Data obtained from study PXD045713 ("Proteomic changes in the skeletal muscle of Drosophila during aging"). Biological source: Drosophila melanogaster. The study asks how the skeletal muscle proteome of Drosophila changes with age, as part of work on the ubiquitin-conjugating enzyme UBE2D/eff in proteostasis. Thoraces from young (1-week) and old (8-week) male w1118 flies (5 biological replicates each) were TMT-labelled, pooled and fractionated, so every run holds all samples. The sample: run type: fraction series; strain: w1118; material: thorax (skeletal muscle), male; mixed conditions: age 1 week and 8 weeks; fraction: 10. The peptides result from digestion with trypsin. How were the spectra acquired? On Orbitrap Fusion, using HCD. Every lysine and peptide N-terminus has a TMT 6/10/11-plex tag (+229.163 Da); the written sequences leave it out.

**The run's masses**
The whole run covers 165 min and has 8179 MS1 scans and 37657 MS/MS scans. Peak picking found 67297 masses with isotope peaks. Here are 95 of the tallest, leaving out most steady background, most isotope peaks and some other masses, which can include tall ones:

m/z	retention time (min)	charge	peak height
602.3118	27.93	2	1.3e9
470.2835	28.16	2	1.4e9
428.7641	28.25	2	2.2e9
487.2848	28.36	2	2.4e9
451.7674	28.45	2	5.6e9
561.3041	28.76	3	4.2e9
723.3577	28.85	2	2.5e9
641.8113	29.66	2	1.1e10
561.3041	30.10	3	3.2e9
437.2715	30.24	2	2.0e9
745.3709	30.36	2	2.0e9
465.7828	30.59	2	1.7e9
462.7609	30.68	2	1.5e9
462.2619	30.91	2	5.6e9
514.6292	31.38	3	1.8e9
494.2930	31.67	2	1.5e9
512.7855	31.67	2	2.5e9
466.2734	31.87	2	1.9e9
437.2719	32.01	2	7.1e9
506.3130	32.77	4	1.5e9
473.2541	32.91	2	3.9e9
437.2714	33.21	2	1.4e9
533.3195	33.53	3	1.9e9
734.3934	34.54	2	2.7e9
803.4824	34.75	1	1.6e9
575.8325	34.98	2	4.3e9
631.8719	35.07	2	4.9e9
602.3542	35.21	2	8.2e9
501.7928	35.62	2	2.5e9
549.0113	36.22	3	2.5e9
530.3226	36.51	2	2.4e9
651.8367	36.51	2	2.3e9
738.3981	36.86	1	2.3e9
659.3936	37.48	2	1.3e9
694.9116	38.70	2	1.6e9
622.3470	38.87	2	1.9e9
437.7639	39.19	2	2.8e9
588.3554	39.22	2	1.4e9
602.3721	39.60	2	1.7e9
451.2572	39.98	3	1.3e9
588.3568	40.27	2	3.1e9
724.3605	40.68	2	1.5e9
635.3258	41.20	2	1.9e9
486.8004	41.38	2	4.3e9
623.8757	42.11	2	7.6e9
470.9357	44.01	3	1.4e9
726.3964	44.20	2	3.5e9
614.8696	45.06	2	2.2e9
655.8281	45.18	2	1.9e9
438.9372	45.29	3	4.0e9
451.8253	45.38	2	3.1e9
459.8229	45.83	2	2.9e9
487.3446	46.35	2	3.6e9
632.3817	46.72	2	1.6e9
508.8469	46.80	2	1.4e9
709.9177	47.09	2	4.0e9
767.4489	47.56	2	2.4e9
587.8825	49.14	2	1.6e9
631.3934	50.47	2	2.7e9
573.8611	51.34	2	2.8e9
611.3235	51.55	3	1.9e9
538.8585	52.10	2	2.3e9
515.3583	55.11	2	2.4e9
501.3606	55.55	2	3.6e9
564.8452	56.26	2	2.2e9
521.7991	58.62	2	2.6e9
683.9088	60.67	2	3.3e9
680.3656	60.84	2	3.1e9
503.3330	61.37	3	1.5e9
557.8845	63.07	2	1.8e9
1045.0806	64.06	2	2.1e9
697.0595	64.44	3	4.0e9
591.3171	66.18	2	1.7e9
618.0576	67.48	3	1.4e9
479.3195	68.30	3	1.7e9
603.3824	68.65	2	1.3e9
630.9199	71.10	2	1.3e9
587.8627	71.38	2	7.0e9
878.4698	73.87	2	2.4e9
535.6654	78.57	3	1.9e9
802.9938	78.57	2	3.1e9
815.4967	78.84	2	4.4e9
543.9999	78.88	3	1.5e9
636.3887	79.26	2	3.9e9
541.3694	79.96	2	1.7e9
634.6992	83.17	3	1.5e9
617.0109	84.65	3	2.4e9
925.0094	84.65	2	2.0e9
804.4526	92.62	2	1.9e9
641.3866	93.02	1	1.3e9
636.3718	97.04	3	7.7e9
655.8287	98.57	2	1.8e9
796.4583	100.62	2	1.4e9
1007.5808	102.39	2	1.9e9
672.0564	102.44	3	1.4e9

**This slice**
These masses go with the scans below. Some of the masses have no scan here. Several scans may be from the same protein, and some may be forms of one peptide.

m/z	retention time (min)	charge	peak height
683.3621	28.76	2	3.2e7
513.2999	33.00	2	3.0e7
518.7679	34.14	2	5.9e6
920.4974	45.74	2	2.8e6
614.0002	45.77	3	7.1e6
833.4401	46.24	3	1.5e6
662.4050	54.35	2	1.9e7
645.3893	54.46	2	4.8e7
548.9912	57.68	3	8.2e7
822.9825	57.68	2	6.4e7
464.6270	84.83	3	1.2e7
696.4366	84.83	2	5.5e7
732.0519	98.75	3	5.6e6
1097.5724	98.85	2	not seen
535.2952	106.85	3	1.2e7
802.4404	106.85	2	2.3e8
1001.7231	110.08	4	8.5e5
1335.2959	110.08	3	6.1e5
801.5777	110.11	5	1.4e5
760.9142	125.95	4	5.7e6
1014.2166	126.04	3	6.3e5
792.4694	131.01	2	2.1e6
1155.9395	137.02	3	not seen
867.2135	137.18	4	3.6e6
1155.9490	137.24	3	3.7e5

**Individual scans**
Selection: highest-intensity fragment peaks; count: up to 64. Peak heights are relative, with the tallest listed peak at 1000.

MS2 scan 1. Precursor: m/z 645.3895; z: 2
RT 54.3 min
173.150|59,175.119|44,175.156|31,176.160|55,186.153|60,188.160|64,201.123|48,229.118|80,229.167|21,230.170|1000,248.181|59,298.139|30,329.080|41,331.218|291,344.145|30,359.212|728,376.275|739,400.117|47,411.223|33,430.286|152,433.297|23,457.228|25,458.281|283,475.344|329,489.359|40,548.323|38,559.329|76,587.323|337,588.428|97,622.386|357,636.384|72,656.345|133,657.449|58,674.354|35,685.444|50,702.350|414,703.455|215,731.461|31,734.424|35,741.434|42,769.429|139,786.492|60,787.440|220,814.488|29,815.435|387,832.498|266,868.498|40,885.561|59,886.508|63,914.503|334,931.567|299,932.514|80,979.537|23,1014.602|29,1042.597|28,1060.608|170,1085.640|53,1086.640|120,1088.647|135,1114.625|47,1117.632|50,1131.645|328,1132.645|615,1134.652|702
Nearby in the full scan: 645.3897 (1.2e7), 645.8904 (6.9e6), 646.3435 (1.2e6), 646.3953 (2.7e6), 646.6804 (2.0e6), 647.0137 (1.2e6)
Candidate sequences: {"EVEDVLK": 0.80, "EVEDVIK": 0.10}
These differ only by I and L, which have the same mass.
Fragment assignments (best match):
376.275,y1
489.359,y2
588.428,y3
703.455,y4
832.498,y5
931.567,y6
359.212,b1
458.281,b2
587.323,b3
702.350,b4
914.503,b6
685.444,y4-H2O
814.488,y5-H2O
331.218,a1
430.286,a2
559.329,a3
674.354,a4
886.508,a6
636.384,precursor-H2O²⁺
201.123,int(VE-CO)
229.118,int(VE)
344.145,int(VED)
457.228,int(EDVL)
230.170,intact tag

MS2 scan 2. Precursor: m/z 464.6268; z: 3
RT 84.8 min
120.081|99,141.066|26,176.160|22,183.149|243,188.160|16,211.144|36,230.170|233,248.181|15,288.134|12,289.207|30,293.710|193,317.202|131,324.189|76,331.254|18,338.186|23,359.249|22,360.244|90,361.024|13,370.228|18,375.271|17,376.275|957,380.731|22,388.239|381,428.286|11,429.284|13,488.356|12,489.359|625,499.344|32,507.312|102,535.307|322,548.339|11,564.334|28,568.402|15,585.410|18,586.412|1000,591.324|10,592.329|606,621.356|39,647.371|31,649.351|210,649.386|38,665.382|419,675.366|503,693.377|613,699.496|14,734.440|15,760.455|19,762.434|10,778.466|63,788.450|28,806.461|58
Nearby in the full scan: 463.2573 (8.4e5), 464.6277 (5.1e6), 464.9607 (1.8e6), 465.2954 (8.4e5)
Candidate sequences: {"SAFGTLPIK": 0.99}
Fragment assignments:
376.275,y1
489.359,y2
586.412,y3
293.710,y3²⁺
699.496,y4
429.284,y6²⁺
317.202,b1
388.239,b2
535.307,b3
592.329,b4
693.377,b5
806.461,b6
359.249,y1-NH3
568.402,y3-H2O
370.228,b2-H2O
675.366,b5-H2O
788.450,b6-H2O
289.207,a1
360.244,a2
507.312,a3
564.334,a4
665.382,a5
778.466,a6
183.149,int(LP-CO)
211.144,int(LP)
120.081,immonium F
230.170,intact tag

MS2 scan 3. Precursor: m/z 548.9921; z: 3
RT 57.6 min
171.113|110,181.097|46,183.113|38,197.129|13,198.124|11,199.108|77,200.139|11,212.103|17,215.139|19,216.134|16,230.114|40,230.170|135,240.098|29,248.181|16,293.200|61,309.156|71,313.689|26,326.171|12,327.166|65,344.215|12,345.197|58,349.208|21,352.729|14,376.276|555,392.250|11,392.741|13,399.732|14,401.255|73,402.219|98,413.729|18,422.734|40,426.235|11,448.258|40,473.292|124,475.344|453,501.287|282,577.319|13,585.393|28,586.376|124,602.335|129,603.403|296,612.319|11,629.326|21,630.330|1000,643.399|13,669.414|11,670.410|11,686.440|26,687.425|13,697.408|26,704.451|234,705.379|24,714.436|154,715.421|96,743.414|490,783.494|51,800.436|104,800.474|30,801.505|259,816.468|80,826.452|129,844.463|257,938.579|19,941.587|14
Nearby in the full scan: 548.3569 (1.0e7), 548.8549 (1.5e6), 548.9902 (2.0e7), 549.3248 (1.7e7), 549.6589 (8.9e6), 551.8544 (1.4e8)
Candidate sequences: {"DGVELTPTQVK": 0.99}
Fragment assignments:
376.276,y1
475.344,y2
603.403,y3
704.451,y4
352.729,y4²⁺
801.505,y5
401.255,y5²⁺
345.197,b1
402.219,b2
501.287,b3
630.330,b4
743.414,b5
844.463,b6
585.393,y3-H2O
586.376,y3-NH3
686.440,y4-H2O
687.425,y4-NH3
344.215,y4-NH3²⁺
783.494,y5-H2O
392.250,y5-H2O²⁺
392.741,y5-NH3²⁺
612.319,b4-H2O
826.452,b6-H2O
473.292,a3
602.335,a4
715.421,a5
816.468,a6
171.113,int(TP-CO)
181.097,int(TP-H2O)
197.129,int(LT-H2O)
199.108,int(TP)
212.103,int(TQ-H2O)
215.139,int(LT)
230.114,int(TQ)
309.156,int(PTQ-H2O)
327.166,int(PTQ)
426.235,int(PTQV)
230.170,intact tag

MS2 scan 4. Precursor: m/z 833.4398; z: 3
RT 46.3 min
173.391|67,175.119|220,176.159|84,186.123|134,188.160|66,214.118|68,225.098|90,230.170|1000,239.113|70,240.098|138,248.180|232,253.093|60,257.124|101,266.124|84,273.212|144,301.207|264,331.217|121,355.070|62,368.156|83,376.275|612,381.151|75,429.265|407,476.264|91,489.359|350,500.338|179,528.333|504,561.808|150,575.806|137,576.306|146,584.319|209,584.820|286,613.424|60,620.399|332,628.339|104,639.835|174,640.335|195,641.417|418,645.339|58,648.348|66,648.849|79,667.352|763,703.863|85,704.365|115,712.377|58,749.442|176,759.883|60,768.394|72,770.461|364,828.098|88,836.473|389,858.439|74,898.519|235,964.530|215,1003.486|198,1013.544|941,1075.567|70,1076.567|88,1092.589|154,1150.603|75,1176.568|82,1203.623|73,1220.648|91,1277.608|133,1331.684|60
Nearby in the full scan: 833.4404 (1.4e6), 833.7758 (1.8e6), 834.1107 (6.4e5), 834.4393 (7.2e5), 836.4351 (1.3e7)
Candidate sequences: {"AQVLEQDHQQQQSEMLK": 0.99}
Fragment assignments:
376.275,y1
489.359,y2
620.399,y3
749.442,y4
836.473,y5
964.530,y6
1092.589,y7
1220.648,y8
301.207,b1
429.265,b2
528.333,b3
641.417,b4
770.461,b5
898.519,b6
1013.544,b7
1150.603,b8
575.806,b8²⁺
639.835,b9²⁺
703.863,b10²⁺
1075.567,y7-NH3
1203.623,y8-NH3
1331.684,y9-NH3
273.212,a1
500.338,a3
613.424,a4
225.098,int(DH-CO)
253.093,int(DH)
257.124,int(QQ)
266.124,int(HQ)
381.151,int(QDH)
230.170,intact tag
576.306,b8²⁺ 13C
640.335,b9²⁺ 13C
704.365,b10²⁺ 13C
1076.567,y7-NH3 13C

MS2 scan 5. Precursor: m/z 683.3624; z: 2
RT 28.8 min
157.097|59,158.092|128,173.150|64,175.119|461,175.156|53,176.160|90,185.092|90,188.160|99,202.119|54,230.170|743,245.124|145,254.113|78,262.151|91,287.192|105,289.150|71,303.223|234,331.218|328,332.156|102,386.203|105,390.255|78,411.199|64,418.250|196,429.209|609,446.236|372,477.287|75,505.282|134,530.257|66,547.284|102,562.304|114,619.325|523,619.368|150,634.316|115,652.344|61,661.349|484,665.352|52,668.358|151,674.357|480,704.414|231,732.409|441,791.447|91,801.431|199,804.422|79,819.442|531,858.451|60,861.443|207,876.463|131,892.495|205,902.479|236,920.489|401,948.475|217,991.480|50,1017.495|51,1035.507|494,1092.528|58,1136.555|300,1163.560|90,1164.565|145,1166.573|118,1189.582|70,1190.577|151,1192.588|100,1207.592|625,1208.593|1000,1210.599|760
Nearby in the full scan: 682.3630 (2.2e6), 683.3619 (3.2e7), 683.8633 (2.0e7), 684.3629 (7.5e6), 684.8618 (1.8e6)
Candidate sequences: {"TSSGGLSTPSSR": 0.99}
Fragment assignments:
175.119,y1
262.151,y2
446.236,y4
547.284,y5
634.316,y6
804.422,y8
861.443,y9
948.475,y10
1035.507,y11
331.218,b1
418.250,b2
505.282,b3
562.304,b4
619.325,b5
732.409,b6
819.442,b7
920.489,b8
158.092,y1-NH3
245.124,y2-NH3
332.156,y3-NH3
429.209,y4-NH3
530.257,y5-NH3
1017.495,y11-H2O
801.431,b7-H2O
902.479,b8-H2O
303.223,a1
390.255,a2
477.287,a3
704.414,a6
791.447,a7
892.495,a8
674.357,precursor-H2O²⁺
157.097,int(PS-CO)
185.092,int(PS)
230.170,intact tag

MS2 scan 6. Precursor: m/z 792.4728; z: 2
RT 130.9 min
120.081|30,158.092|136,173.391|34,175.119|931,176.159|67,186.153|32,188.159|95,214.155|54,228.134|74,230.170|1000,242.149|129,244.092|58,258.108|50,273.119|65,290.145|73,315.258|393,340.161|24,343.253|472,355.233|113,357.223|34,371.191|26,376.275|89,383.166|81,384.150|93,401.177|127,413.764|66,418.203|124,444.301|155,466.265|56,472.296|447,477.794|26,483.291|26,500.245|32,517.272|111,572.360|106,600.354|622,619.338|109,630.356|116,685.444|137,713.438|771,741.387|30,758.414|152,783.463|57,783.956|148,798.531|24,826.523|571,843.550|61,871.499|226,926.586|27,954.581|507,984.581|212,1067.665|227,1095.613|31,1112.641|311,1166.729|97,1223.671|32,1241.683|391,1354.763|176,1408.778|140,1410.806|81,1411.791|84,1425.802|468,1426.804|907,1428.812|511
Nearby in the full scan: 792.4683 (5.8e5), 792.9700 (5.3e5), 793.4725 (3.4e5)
Candidate sequences: {"LEQLIQLVQDR": 0.99}
Fragment assignments:
175.119,y1
290.145,y2
418.203,y3
517.272,y4
630.356,y5
758.414,y6
871.499,y7
984.581,y8
1112.641,y9
1241.683,y10
343.253,b1
472.296,b2
600.354,b3
713.438,b4
826.523,b5
954.581,b6
1067.665,b7
1166.729,b8
158.092,y1-NH3
273.119,y2-NH3
401.177,y3-NH3
500.245,y4-NH3
741.387,y6-NH3
1095.613,y9-NH3
1223.671,y10-H2O
315.258,a1
444.301,a2
572.360,a3
685.444,a4
798.531,a5
926.586,a6
783.463,precursor-H2O²⁺
783.956,precursor-NH3²⁺
214.155,int(QL-CO)
228.134,int(VQ)
242.149,int(QL)
244.092,int(QD)
258.108,int(EQ)
355.233,int(QLI)
371.191,int(EQL)
483.291,int(QLIQ)
230.170,intact tag

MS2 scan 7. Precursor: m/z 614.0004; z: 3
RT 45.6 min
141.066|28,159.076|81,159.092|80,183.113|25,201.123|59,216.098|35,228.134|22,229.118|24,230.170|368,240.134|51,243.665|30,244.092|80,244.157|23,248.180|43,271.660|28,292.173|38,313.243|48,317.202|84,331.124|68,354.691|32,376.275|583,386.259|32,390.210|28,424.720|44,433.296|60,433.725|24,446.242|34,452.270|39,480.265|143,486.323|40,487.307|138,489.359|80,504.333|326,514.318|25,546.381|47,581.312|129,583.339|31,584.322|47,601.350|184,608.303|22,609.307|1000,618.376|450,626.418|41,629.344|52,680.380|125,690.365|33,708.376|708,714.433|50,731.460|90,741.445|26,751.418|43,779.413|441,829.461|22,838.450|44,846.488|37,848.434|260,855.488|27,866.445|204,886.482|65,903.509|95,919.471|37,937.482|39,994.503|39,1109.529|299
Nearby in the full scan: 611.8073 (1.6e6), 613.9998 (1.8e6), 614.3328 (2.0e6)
Candidate sequences: {"SYEVASAGDLNQK": 0.99}
Fragment assignments:
376.275,y1
504.333,y2
618.376,y3
731.460,y4
846.488,y5
903.509,y6
317.202,b1
480.265,b2
609.307,b3
708.376,b4
779.413,b5
866.445,b6
937.482,b7
994.503,b8
1109.529,b9
486.323,y2-H2O
487.307,y2-NH3
244.157,y2-NH3²⁺
601.350,y3-NH3
714.433,y4-NH3
829.461,y5-NH3
886.482,y6-NH3
690.365,b4-H2O
848.434,b6-H2O
919.471,b7-H2O
452.270,a2
581.312,a3
680.380,a4
751.418,a5
838.450,a6
141.066,int(AS-H2O)
159.076,int(AS)
201.123,int(EV-CO)
216.098,int(SAG)
228.134,int(LN)
229.118,int(EV)
244.092,int(AGD)
331.124,int(SAGD)
230.170,intact tag

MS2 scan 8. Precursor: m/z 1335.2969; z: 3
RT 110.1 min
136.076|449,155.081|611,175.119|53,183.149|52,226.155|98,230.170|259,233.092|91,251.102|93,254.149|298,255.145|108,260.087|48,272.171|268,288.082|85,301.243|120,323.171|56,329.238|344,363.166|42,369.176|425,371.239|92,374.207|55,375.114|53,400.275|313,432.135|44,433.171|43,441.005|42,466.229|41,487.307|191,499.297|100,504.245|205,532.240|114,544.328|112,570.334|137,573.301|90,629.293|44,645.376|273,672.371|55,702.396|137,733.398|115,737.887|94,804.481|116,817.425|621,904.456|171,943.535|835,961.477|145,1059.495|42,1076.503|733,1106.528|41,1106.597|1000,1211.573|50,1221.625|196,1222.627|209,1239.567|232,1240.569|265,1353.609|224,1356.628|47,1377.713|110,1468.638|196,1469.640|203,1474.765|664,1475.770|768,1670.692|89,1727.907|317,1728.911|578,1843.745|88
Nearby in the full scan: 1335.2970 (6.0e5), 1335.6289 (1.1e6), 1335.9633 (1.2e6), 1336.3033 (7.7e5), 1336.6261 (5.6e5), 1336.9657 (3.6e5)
Candidate sequences: {"VASGTGDSGDYNDSDGDYSAIPGVPGVDYPIYAQVPR": 0.99}
Fragment assignments:
175.119,y1
272.171,y2
371.239,y3
499.297,y4
570.334,y5
733.398,y6
943.535,y8
1106.597,y9
1221.625,y10
1377.713,y12
1474.765,y13
737.887,y13²⁺
1727.907,y16
329.238,b1
400.275,b2
487.307,b3
544.328,b4
645.376,b5
702.396,b6
817.425,b7
904.456,b8
961.477,b9
1076.503,b10
1239.567,b11
1353.609,b12
1468.638,b13
1670.692,b15
255.145,y2-NH3
301.243,a1
1211.573,a11
155.081,int(PG)
233.092,int(YS-H2O)
251.102,int(YS)
254.149,int(PGV)
260.087,int(GDS)
288.082,int(DGD)
363.166,int(YAQ)
369.176,int(PGVD)
374.207,int(YPI)
375.114,int(DSGD)
432.135,int(NDSD)
532.240,int(PGVDY)
573.301,int(PIYAQ)
629.293,int(PGVDYP)
672.371,int(PIYAQV)
136.076,immonium Y
230.170,intact tag
1222.627,y10 13C
1240.569,b11 13C
1469.640,b13 13C
1475.770,y13 13C
1728.911,y16 13C

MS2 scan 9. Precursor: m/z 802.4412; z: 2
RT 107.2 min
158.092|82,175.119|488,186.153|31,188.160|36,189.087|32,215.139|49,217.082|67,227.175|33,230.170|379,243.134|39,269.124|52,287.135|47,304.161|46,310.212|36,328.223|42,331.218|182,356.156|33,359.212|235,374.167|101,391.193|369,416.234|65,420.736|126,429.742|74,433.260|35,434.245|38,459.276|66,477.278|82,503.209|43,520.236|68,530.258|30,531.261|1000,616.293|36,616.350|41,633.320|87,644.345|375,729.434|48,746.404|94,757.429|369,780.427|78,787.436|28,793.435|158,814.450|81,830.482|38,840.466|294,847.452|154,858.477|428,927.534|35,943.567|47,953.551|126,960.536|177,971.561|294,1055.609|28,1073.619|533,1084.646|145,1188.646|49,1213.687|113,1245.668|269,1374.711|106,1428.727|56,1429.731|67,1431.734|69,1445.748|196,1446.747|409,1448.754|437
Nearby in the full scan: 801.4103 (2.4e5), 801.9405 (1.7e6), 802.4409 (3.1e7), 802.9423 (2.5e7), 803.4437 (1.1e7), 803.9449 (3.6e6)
Candidate sequences: {"EGDILTLLESER": 0.99}
Fragment assignments:
175.119,y1
304.161,y2
391.193,y3
520.236,y4
633.320,y5
746.404,y6
847.452,y7
960.536,y8
1073.619,y9
1188.646,y10
1245.668,y11
359.212,b1
416.234,b2
531.261,b3
644.345,b4
757.429,b5
858.477,b6
971.561,b7
1084.646,b8
1213.687,b9
158.092,y1-NH3
287.135,y2-NH3
374.167,y3-NH3
503.209,y4-NH3
616.293,y5-NH3
1055.609,y9-H2O
840.466,b6-H2O
953.551,b7-H2O
331.218,a1
616.350,a4
729.434,a5
830.482,a6
943.567,a7
793.435,precursor-H2O²⁺
189.087,int(ES-CO)
215.139,int(LT)
217.082,int(ES)
227.175,int(IL)
243.134,int(LE)
310.212,int(ILT-H2O)
328.223,int(ILT)
230.170,intact tag

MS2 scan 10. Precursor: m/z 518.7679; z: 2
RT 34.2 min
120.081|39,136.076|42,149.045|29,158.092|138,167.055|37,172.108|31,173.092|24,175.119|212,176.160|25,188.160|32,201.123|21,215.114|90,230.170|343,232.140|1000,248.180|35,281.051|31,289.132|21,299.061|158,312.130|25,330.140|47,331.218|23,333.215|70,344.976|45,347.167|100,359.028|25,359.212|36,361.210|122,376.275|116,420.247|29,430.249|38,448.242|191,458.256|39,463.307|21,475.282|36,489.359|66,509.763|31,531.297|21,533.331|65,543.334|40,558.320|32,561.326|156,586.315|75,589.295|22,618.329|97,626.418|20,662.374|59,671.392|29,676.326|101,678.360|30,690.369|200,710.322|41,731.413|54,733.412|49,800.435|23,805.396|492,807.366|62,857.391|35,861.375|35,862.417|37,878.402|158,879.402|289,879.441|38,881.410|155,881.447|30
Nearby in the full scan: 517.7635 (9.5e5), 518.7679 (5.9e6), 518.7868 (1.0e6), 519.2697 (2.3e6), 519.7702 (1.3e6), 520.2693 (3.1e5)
Candidate sequences: {"MSLEDGR": 0.99}
Fragment assignments:
175.119,y1
232.140,y2
347.167,y3
589.295,y5
676.326,y6
361.210,b1
448.242,b2
561.326,b3
690.369,b4
805.396,b5
862.417,b6
158.092,y1-NH3
215.114,y2-NH3
330.140,y3-NH3
333.215,a1
420.247,a2
533.331,a3
662.374,a4
509.763,precursor-H2O²⁺
201.123,int(SL)
230.170,intact tag

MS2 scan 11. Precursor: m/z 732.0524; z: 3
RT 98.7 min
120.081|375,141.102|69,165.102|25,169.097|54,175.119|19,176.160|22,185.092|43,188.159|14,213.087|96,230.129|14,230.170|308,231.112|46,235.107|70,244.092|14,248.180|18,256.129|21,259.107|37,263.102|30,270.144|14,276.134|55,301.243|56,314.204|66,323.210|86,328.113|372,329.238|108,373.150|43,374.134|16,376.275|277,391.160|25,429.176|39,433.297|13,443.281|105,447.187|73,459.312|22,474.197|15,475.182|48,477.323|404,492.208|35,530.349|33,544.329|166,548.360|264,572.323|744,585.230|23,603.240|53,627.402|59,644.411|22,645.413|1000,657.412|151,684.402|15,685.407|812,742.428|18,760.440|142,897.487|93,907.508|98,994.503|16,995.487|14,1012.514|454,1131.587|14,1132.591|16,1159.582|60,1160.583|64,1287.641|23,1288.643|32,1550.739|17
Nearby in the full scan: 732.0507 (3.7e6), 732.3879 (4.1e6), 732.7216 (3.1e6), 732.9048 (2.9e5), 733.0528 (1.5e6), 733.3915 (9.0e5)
Candidate sequences: {"VNELPDDFQFDPATK": 0.99}
Fragment assignments:
376.275,y1
477.323,y2
548.360,y3
645.413,y4
323.210,y4²⁺
760.440,y5
907.508,y6
329.238,b1
443.281,b2
572.323,b3
685.407,b4
897.487,b6
1012.514,b7
1159.582,b8
1287.641,b9
459.312,y2-H2O
530.349,y3-H2O
627.402,y4-H2O
314.204,y4-H2O²⁺
742.428,y5-H2O
994.503,b7-H2O
995.487,b7-NH3
301.243,a1
544.329,a3
657.412,a4
1131.587,a8
141.102,int(PA-CO)
169.097,int(PA)
185.092,int(PD-CO)
213.087,int(PD)
235.107,int(DF-CO)
244.092,int(NE)
263.102,int(DF)
270.144,int(PAT)
276.134,int(FQ)
328.113,int(PDD)
391.160,int(DFQ)
475.182,int(PDDF)
603.240,int(PDDFQ)
120.081,immonium F
230.170,intact tag
1132.591,a8 13C
1160.583,b8 13C
1288.643,b9 13C

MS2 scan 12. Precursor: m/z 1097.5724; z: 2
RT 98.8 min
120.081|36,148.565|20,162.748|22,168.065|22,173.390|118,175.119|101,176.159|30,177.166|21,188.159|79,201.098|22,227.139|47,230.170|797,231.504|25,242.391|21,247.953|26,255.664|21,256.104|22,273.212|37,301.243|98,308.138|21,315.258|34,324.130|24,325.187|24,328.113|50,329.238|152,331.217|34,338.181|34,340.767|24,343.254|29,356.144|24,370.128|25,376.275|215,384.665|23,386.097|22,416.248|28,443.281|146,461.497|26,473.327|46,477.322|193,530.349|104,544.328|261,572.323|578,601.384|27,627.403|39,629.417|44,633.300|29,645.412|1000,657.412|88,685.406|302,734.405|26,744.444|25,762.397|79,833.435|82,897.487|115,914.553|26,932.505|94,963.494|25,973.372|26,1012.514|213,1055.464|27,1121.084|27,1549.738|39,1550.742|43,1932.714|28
The same neutral mass as scan 11, in a different charge state and at about the same time. The peaks in common include that scan's b2, b3, b4, b6, b7, y1, y2 and y4.
Candidate sequences: {"VNELPDDFQFDPATK": 0.99}
Fragment assignments:
376.275,y1
477.322,y2
645.412,y4
329.238,b1
443.281,b2
572.323,b3
685.406,b4
897.487,b6
1012.514,b7
1549.738,b11
530.349,y3-H2O
627.403,y4-H2O
301.243,a1
544.328,a3
657.412,a4
328.113,int(PDD)
120.081,immonium F
230.170,intact tag
1550.742,b11 13C

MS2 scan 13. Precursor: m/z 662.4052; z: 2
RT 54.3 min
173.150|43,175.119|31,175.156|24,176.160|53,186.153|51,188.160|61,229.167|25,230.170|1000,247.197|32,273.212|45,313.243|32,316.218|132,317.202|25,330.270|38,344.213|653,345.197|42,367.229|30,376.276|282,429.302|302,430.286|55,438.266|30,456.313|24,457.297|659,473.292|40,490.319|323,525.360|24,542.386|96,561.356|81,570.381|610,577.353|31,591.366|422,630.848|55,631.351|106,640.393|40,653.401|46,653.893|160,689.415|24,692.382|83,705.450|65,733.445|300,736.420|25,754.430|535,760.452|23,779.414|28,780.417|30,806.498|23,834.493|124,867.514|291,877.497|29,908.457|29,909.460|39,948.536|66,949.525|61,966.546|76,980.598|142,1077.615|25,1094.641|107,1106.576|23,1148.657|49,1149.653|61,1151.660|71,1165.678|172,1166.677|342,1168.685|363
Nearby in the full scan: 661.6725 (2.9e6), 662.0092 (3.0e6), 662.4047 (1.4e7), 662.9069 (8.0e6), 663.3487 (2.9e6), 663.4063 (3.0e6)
Candidate sequences: {"NLLYTNK": 0.99}
Fragment assignments:
376.276,y1
490.319,y2
591.366,y3
754.430,y4
867.514,y5
980.598,y6
344.213,b1
457.297,b2
570.381,b3
733.445,b4
834.493,b5
948.536,b6
473.292,y2-NH3
736.420,y4-H2O
316.218,a1
429.302,a2
542.386,a3
705.450,a4
806.498,a5
653.401,precursor-H2O²⁺
653.893,precursor-NH3²⁺
230.170,intact tag

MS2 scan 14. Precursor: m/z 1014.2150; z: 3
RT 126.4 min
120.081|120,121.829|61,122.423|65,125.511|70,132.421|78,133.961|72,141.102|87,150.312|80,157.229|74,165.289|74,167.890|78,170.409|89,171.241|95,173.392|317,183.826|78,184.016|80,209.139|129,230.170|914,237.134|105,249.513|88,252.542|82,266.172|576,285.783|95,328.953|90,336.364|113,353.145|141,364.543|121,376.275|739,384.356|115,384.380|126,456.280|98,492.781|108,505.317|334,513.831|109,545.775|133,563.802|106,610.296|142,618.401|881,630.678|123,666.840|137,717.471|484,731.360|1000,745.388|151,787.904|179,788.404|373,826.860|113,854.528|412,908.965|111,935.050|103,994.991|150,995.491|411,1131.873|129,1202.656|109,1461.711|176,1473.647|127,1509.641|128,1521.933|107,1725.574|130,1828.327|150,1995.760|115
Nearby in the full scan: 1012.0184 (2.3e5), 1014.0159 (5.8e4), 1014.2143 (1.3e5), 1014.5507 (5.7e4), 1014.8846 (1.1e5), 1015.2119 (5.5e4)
Candidate sequences: {"YRPQNSDELELLEGDVVHVLEK": 0.99}
Fragment assignments:
376.275,y1
505.317,y2
618.401,y3
717.471,y4
854.528,y5
545.775,b7²⁺
610.296,b8²⁺
666.840,b9²⁺
1461.711,b10
731.360,b10²⁺
787.904,b11²⁺
908.965,b13²⁺
994.991,b15²⁺
209.139,int(VH-CO)
237.134,int(VH)
230.170,intact tag

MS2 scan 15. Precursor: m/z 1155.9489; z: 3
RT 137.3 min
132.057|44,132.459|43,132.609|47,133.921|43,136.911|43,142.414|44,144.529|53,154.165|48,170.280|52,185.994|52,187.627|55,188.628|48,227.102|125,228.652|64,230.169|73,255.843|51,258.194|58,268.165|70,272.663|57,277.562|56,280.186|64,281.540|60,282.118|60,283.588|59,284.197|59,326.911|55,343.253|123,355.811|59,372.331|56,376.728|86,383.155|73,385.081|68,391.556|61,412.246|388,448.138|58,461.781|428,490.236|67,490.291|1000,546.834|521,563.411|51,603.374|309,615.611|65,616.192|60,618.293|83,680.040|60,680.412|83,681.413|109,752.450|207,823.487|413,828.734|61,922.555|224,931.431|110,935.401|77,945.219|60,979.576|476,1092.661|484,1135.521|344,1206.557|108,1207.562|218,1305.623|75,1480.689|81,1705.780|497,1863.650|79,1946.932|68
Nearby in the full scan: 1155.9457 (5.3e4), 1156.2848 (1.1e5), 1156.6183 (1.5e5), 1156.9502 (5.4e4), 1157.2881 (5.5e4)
Candidate sequences: {"LPPSGAAVGLLATAAGALPESSVAGFGQQQSGGNR": 0.90}
Fragment assignments:
490.236,y5
618.293,y6
931.431,y9
1135.521,y11
1206.557,y12
1305.623,y13
1705.780,y17
1946.932,y20
343.253,b1
681.413,b5
752.450,b6
823.487,b7
922.555,b8
979.576,b9
1092.661,b10
284.197,int(GLL)
230.169,intact tag

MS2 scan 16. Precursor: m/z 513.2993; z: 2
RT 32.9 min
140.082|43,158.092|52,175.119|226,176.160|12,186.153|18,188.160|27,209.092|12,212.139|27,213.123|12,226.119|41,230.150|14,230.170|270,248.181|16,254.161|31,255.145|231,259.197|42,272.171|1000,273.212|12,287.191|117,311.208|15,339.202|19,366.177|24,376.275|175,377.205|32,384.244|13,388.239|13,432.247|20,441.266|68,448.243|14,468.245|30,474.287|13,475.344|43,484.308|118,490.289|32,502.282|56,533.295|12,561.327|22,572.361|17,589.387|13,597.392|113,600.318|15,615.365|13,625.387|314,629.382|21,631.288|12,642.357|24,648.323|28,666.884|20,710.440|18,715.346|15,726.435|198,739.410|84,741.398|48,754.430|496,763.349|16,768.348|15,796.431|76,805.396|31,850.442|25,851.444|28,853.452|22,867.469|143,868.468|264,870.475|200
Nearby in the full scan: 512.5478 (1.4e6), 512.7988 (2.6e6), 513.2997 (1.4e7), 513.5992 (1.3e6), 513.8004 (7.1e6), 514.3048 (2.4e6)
Candidate sequences: {"GPGALEPR": 0.99}
Fragment assignments:
175.119,y1
272.171,y2
642.357,y6
739.410,y7
287.191,b1
384.244,b2
441.266,b3
625.387,b5
754.430,b6
158.092,y1-NH3
254.161,y2-H2O
255.145,y2-NH3
259.197,a1
597.392,a5
726.435,a6
226.119,int(PGA)
339.202,int(PGAL)
468.245,int(PGALE)
230.170,intact tag

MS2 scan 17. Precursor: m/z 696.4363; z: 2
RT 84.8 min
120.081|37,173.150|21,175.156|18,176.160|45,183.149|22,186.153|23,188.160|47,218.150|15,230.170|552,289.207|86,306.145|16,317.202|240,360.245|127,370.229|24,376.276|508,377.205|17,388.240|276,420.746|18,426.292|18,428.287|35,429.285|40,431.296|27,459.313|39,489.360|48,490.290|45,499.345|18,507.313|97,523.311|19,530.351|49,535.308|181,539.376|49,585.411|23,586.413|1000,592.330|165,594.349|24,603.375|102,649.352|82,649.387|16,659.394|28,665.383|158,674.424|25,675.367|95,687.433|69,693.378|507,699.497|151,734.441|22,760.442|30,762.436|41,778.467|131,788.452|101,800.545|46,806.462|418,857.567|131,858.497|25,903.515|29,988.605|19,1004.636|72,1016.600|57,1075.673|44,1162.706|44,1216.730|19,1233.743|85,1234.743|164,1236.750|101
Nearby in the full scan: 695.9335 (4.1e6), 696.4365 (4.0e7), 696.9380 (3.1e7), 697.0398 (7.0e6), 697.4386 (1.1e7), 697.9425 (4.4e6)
The same neutral mass as scan 2, in a different charge state and at about the same time. Recurring here: that scan's b4, b5, b6, y1, y2, y3, y4 and y6²⁺.
Candidate sequences: {"SAFGTLPIK": 0.99}
Fragment assignments:
376.276,y1
489.360,y2
586.413,y3
699.497,y4
800.545,y5
857.567,y6
429.285,y6²⁺
1004.636,y7
1075.673,y8
317.202,b1
388.240,b2
535.308,b3
592.330,b4
693.378,b5
806.462,b6
903.515,b7
1016.600,b8
370.229,b2-H2O
675.367,b5-H2O
788.452,b6-H2O
289.207,a1
360.245,a2
507.313,a3
665.383,a5
778.467,a6
988.605,a8
687.433,precursor-H2O²⁺
306.145,int(FGT)
120.081,immonium F
230.170,intact tag

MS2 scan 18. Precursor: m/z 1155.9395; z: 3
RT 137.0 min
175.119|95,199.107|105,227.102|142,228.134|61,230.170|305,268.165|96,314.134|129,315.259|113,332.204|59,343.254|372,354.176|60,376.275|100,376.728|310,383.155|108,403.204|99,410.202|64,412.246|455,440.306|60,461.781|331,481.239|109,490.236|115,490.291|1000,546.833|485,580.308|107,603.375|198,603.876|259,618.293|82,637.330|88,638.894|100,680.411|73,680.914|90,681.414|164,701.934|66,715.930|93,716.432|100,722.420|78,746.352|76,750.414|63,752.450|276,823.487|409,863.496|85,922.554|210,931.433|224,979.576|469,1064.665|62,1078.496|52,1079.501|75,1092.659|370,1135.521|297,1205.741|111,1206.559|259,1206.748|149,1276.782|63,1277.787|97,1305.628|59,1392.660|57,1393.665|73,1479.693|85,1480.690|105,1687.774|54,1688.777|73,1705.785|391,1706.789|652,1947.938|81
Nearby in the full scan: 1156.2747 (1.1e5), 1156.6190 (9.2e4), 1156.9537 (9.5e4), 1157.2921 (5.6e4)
Same precursor as scan 15 and at about the same time. Shared peaks include that scan's b10, y5, y6, y9, y11, y12, y13 and y17.
Candidate sequences: {"LPPSGAAVGLLATAAGALPESSVAGFGQQQSGGNR": 0.90}
Fragment assignments:
175.119,y1
403.204,y4
490.236,y5
618.293,y6
746.352,y7
931.433,y9
1078.496,y10
1135.521,y11
1206.559,y12
1305.628,y13
1392.660,y14
1479.693,y15
1705.785,y17
343.254,b1
440.306,b2
681.414,b5
752.450,b6
823.487,b7
922.554,b8
979.576,b9
1092.659,b10
1205.741,b11
1276.782,b12
1687.774,y17-H2O
315.259,a1
1064.665,a10
199.107,int(PE-CO)
227.102,int(PE)
228.134,int(AVG)
314.134,int(PES)
410.202,int(PPSGA)
481.239,int(PPSGAA)
230.170,intact tag
1206.748,b11 13C
1277.787,b12 13C
1393.665,y14 13C
1480.690,y15 13C
1688.777,y17-H2O 13C
1706.789,y17 13C

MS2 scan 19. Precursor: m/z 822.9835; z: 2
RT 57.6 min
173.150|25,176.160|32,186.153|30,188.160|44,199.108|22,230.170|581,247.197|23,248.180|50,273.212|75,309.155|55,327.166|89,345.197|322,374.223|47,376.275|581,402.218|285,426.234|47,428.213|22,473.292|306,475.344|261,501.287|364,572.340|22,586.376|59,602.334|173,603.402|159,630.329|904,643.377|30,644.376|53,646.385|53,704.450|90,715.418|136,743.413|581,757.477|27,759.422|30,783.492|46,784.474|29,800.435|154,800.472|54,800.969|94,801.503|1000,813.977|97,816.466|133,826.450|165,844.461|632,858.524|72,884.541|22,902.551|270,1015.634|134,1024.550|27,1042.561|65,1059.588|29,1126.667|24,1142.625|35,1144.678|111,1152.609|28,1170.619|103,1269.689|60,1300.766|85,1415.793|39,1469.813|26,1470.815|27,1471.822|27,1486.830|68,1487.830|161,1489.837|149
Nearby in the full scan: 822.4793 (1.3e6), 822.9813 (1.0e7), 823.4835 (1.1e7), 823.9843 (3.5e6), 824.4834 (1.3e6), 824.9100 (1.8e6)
Same neutral mass as scan 3, at another charge and at about the same time. Shared peaks include scan 3's b4, b5, b6, y1, y2, y3, y4 and y5.
Candidate sequences: {"DGVELTPTQVK": 0.99}
Fragment assignments:
376.275,y1
475.344,y2
603.402,y3
704.450,y4
801.503,y5
902.551,y6
1015.634,y7
1144.678,y8
1300.766,y10
345.197,b1
402.218,b2
501.287,b3
630.329,b4
743.413,b5
844.461,b6
1042.561,b8
1170.619,b9
1269.689,b10
586.376,y3-NH3
783.492,y5-H2O
784.474,y5-NH3
884.541,y6-H2O
1126.667,y8-H2O
826.450,b6-H2O
1024.550,b8-H2O
1152.609,b9-H2O
374.223,a2
473.292,a3
602.334,a4
715.418,a5
816.466,a6
1142.625,a9
813.977,precursor-H2O²⁺
199.108,int(TP)
309.155,int(PTQ-H2O)
327.166,int(PTQ)
426.234,int(PTQV)
428.213,int(TPTQ)
230.170,intact tag

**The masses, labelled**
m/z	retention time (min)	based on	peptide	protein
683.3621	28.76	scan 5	TSSGGLSTPSSR	MIP08801p (C0PVA5)
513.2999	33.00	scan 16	GPGALEPR	Sec24AB
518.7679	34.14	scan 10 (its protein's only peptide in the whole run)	MSLEDGR	Rab21-RC (rests on one peptide)
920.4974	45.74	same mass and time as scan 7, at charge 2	SYEVASAGDLNQK	FI23918p1 (Q9VGJ7)
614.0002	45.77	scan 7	SYEVASAGDLNQK	FI23918p1 (Q9VGJ7)
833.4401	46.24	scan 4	AQVLEQDHQQQQSEMLK	CAP
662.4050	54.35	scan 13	NLLYTNK	FI23918p1 (Q9VGJ7)
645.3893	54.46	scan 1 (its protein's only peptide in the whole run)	EVEDVLK (I or L uncertain)	Gart (rests on one peptide)
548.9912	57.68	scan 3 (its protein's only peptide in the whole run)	DGVELTPTQVK	GH14494p (Q9VI09) (rests on one peptide)
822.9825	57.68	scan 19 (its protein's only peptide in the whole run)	DGVELTPTQVK	GH14494p (Q9VI09) (rests on one peptide)
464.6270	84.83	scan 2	SAFGTLPIK	pain
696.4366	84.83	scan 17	SAFGTLPIK	pain
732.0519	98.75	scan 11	VNELPDDFQFDPATK	Sec24AB
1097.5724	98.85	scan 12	VNELPDDFQFDPATK	Sec24AB
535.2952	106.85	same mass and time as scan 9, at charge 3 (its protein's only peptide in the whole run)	EGDILTLLESER	RpS28b (rests on one peptide)
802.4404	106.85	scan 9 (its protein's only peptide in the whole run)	EGDILTLLESER	RpS28b (rests on one peptide)
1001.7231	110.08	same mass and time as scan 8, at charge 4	VASGTGDSGDYNDSDGDYSAIPGVPGVDYPIYAQVPR	MIP08801p (C0PVA5)
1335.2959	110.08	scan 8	VASGTGDSGDYNDSDGDYSAIPGVPGVDYPIYAQVPR	MIP08801p (C0PVA5)
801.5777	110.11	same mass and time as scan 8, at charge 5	VASGTGDSGDYNDSDGDYSAIPGVPGVDYPIYAQVPR	MIP08801p (C0PVA5)
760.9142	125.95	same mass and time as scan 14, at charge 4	YRPQNSDELELLEGDVVHVLEK	CAP
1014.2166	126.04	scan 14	YRPQNSDELELLEGDVVHVLEK	CAP
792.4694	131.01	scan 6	LEQLIQLVQDR	pain
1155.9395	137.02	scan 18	LPPSGAAVGLLATAAGALPESSVAGFGQQQSGGNR	MIP08801p (C0PVA5)
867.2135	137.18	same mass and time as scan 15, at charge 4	LPPSGAAVGLLATAAGALPESSVAGFGQQQSGGNR	MIP08801p (C0PVA5)
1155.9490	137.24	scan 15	LPPSGAAVGLLATAAGALPESSVAGFGQQQSGGNR	MIP08801p (C0PVA5)

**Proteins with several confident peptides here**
- Scans 2, 6 and 17: 2 peptides of Transient receptor potential cation channel protein painless (pain, Q9W0Y6). These scans cover residues 399-407 and 902-912 of its 913 residues.
- Scans 4 and 14: 2 peptides of CAP, isoform AC (CAP, A0A6M3QH40). These scans cover residues 1039-1055 and 2520-2541 of its 2568 residues.
- Scans 5, 8, 15 and 18: 3 peptides of MIP08801p (CG14607-RA, C0PVA5). These scans cover residues 116-127, 149-185 and 348-382 of its 401 residues.
- Scans 7 and 13: 2 peptides of FI23918p1 (Dmel\CG6834, Q9VGJ7). These scans cover residues 11-23 and 444-450 of its 895 residues.
- Scans 11, 12 and 16: 2 peptides of Secretory 24AB, isoform A (Sec24AB, A1Z813). These scans cover residues 539-553 and 726-733 of its 1184 residues.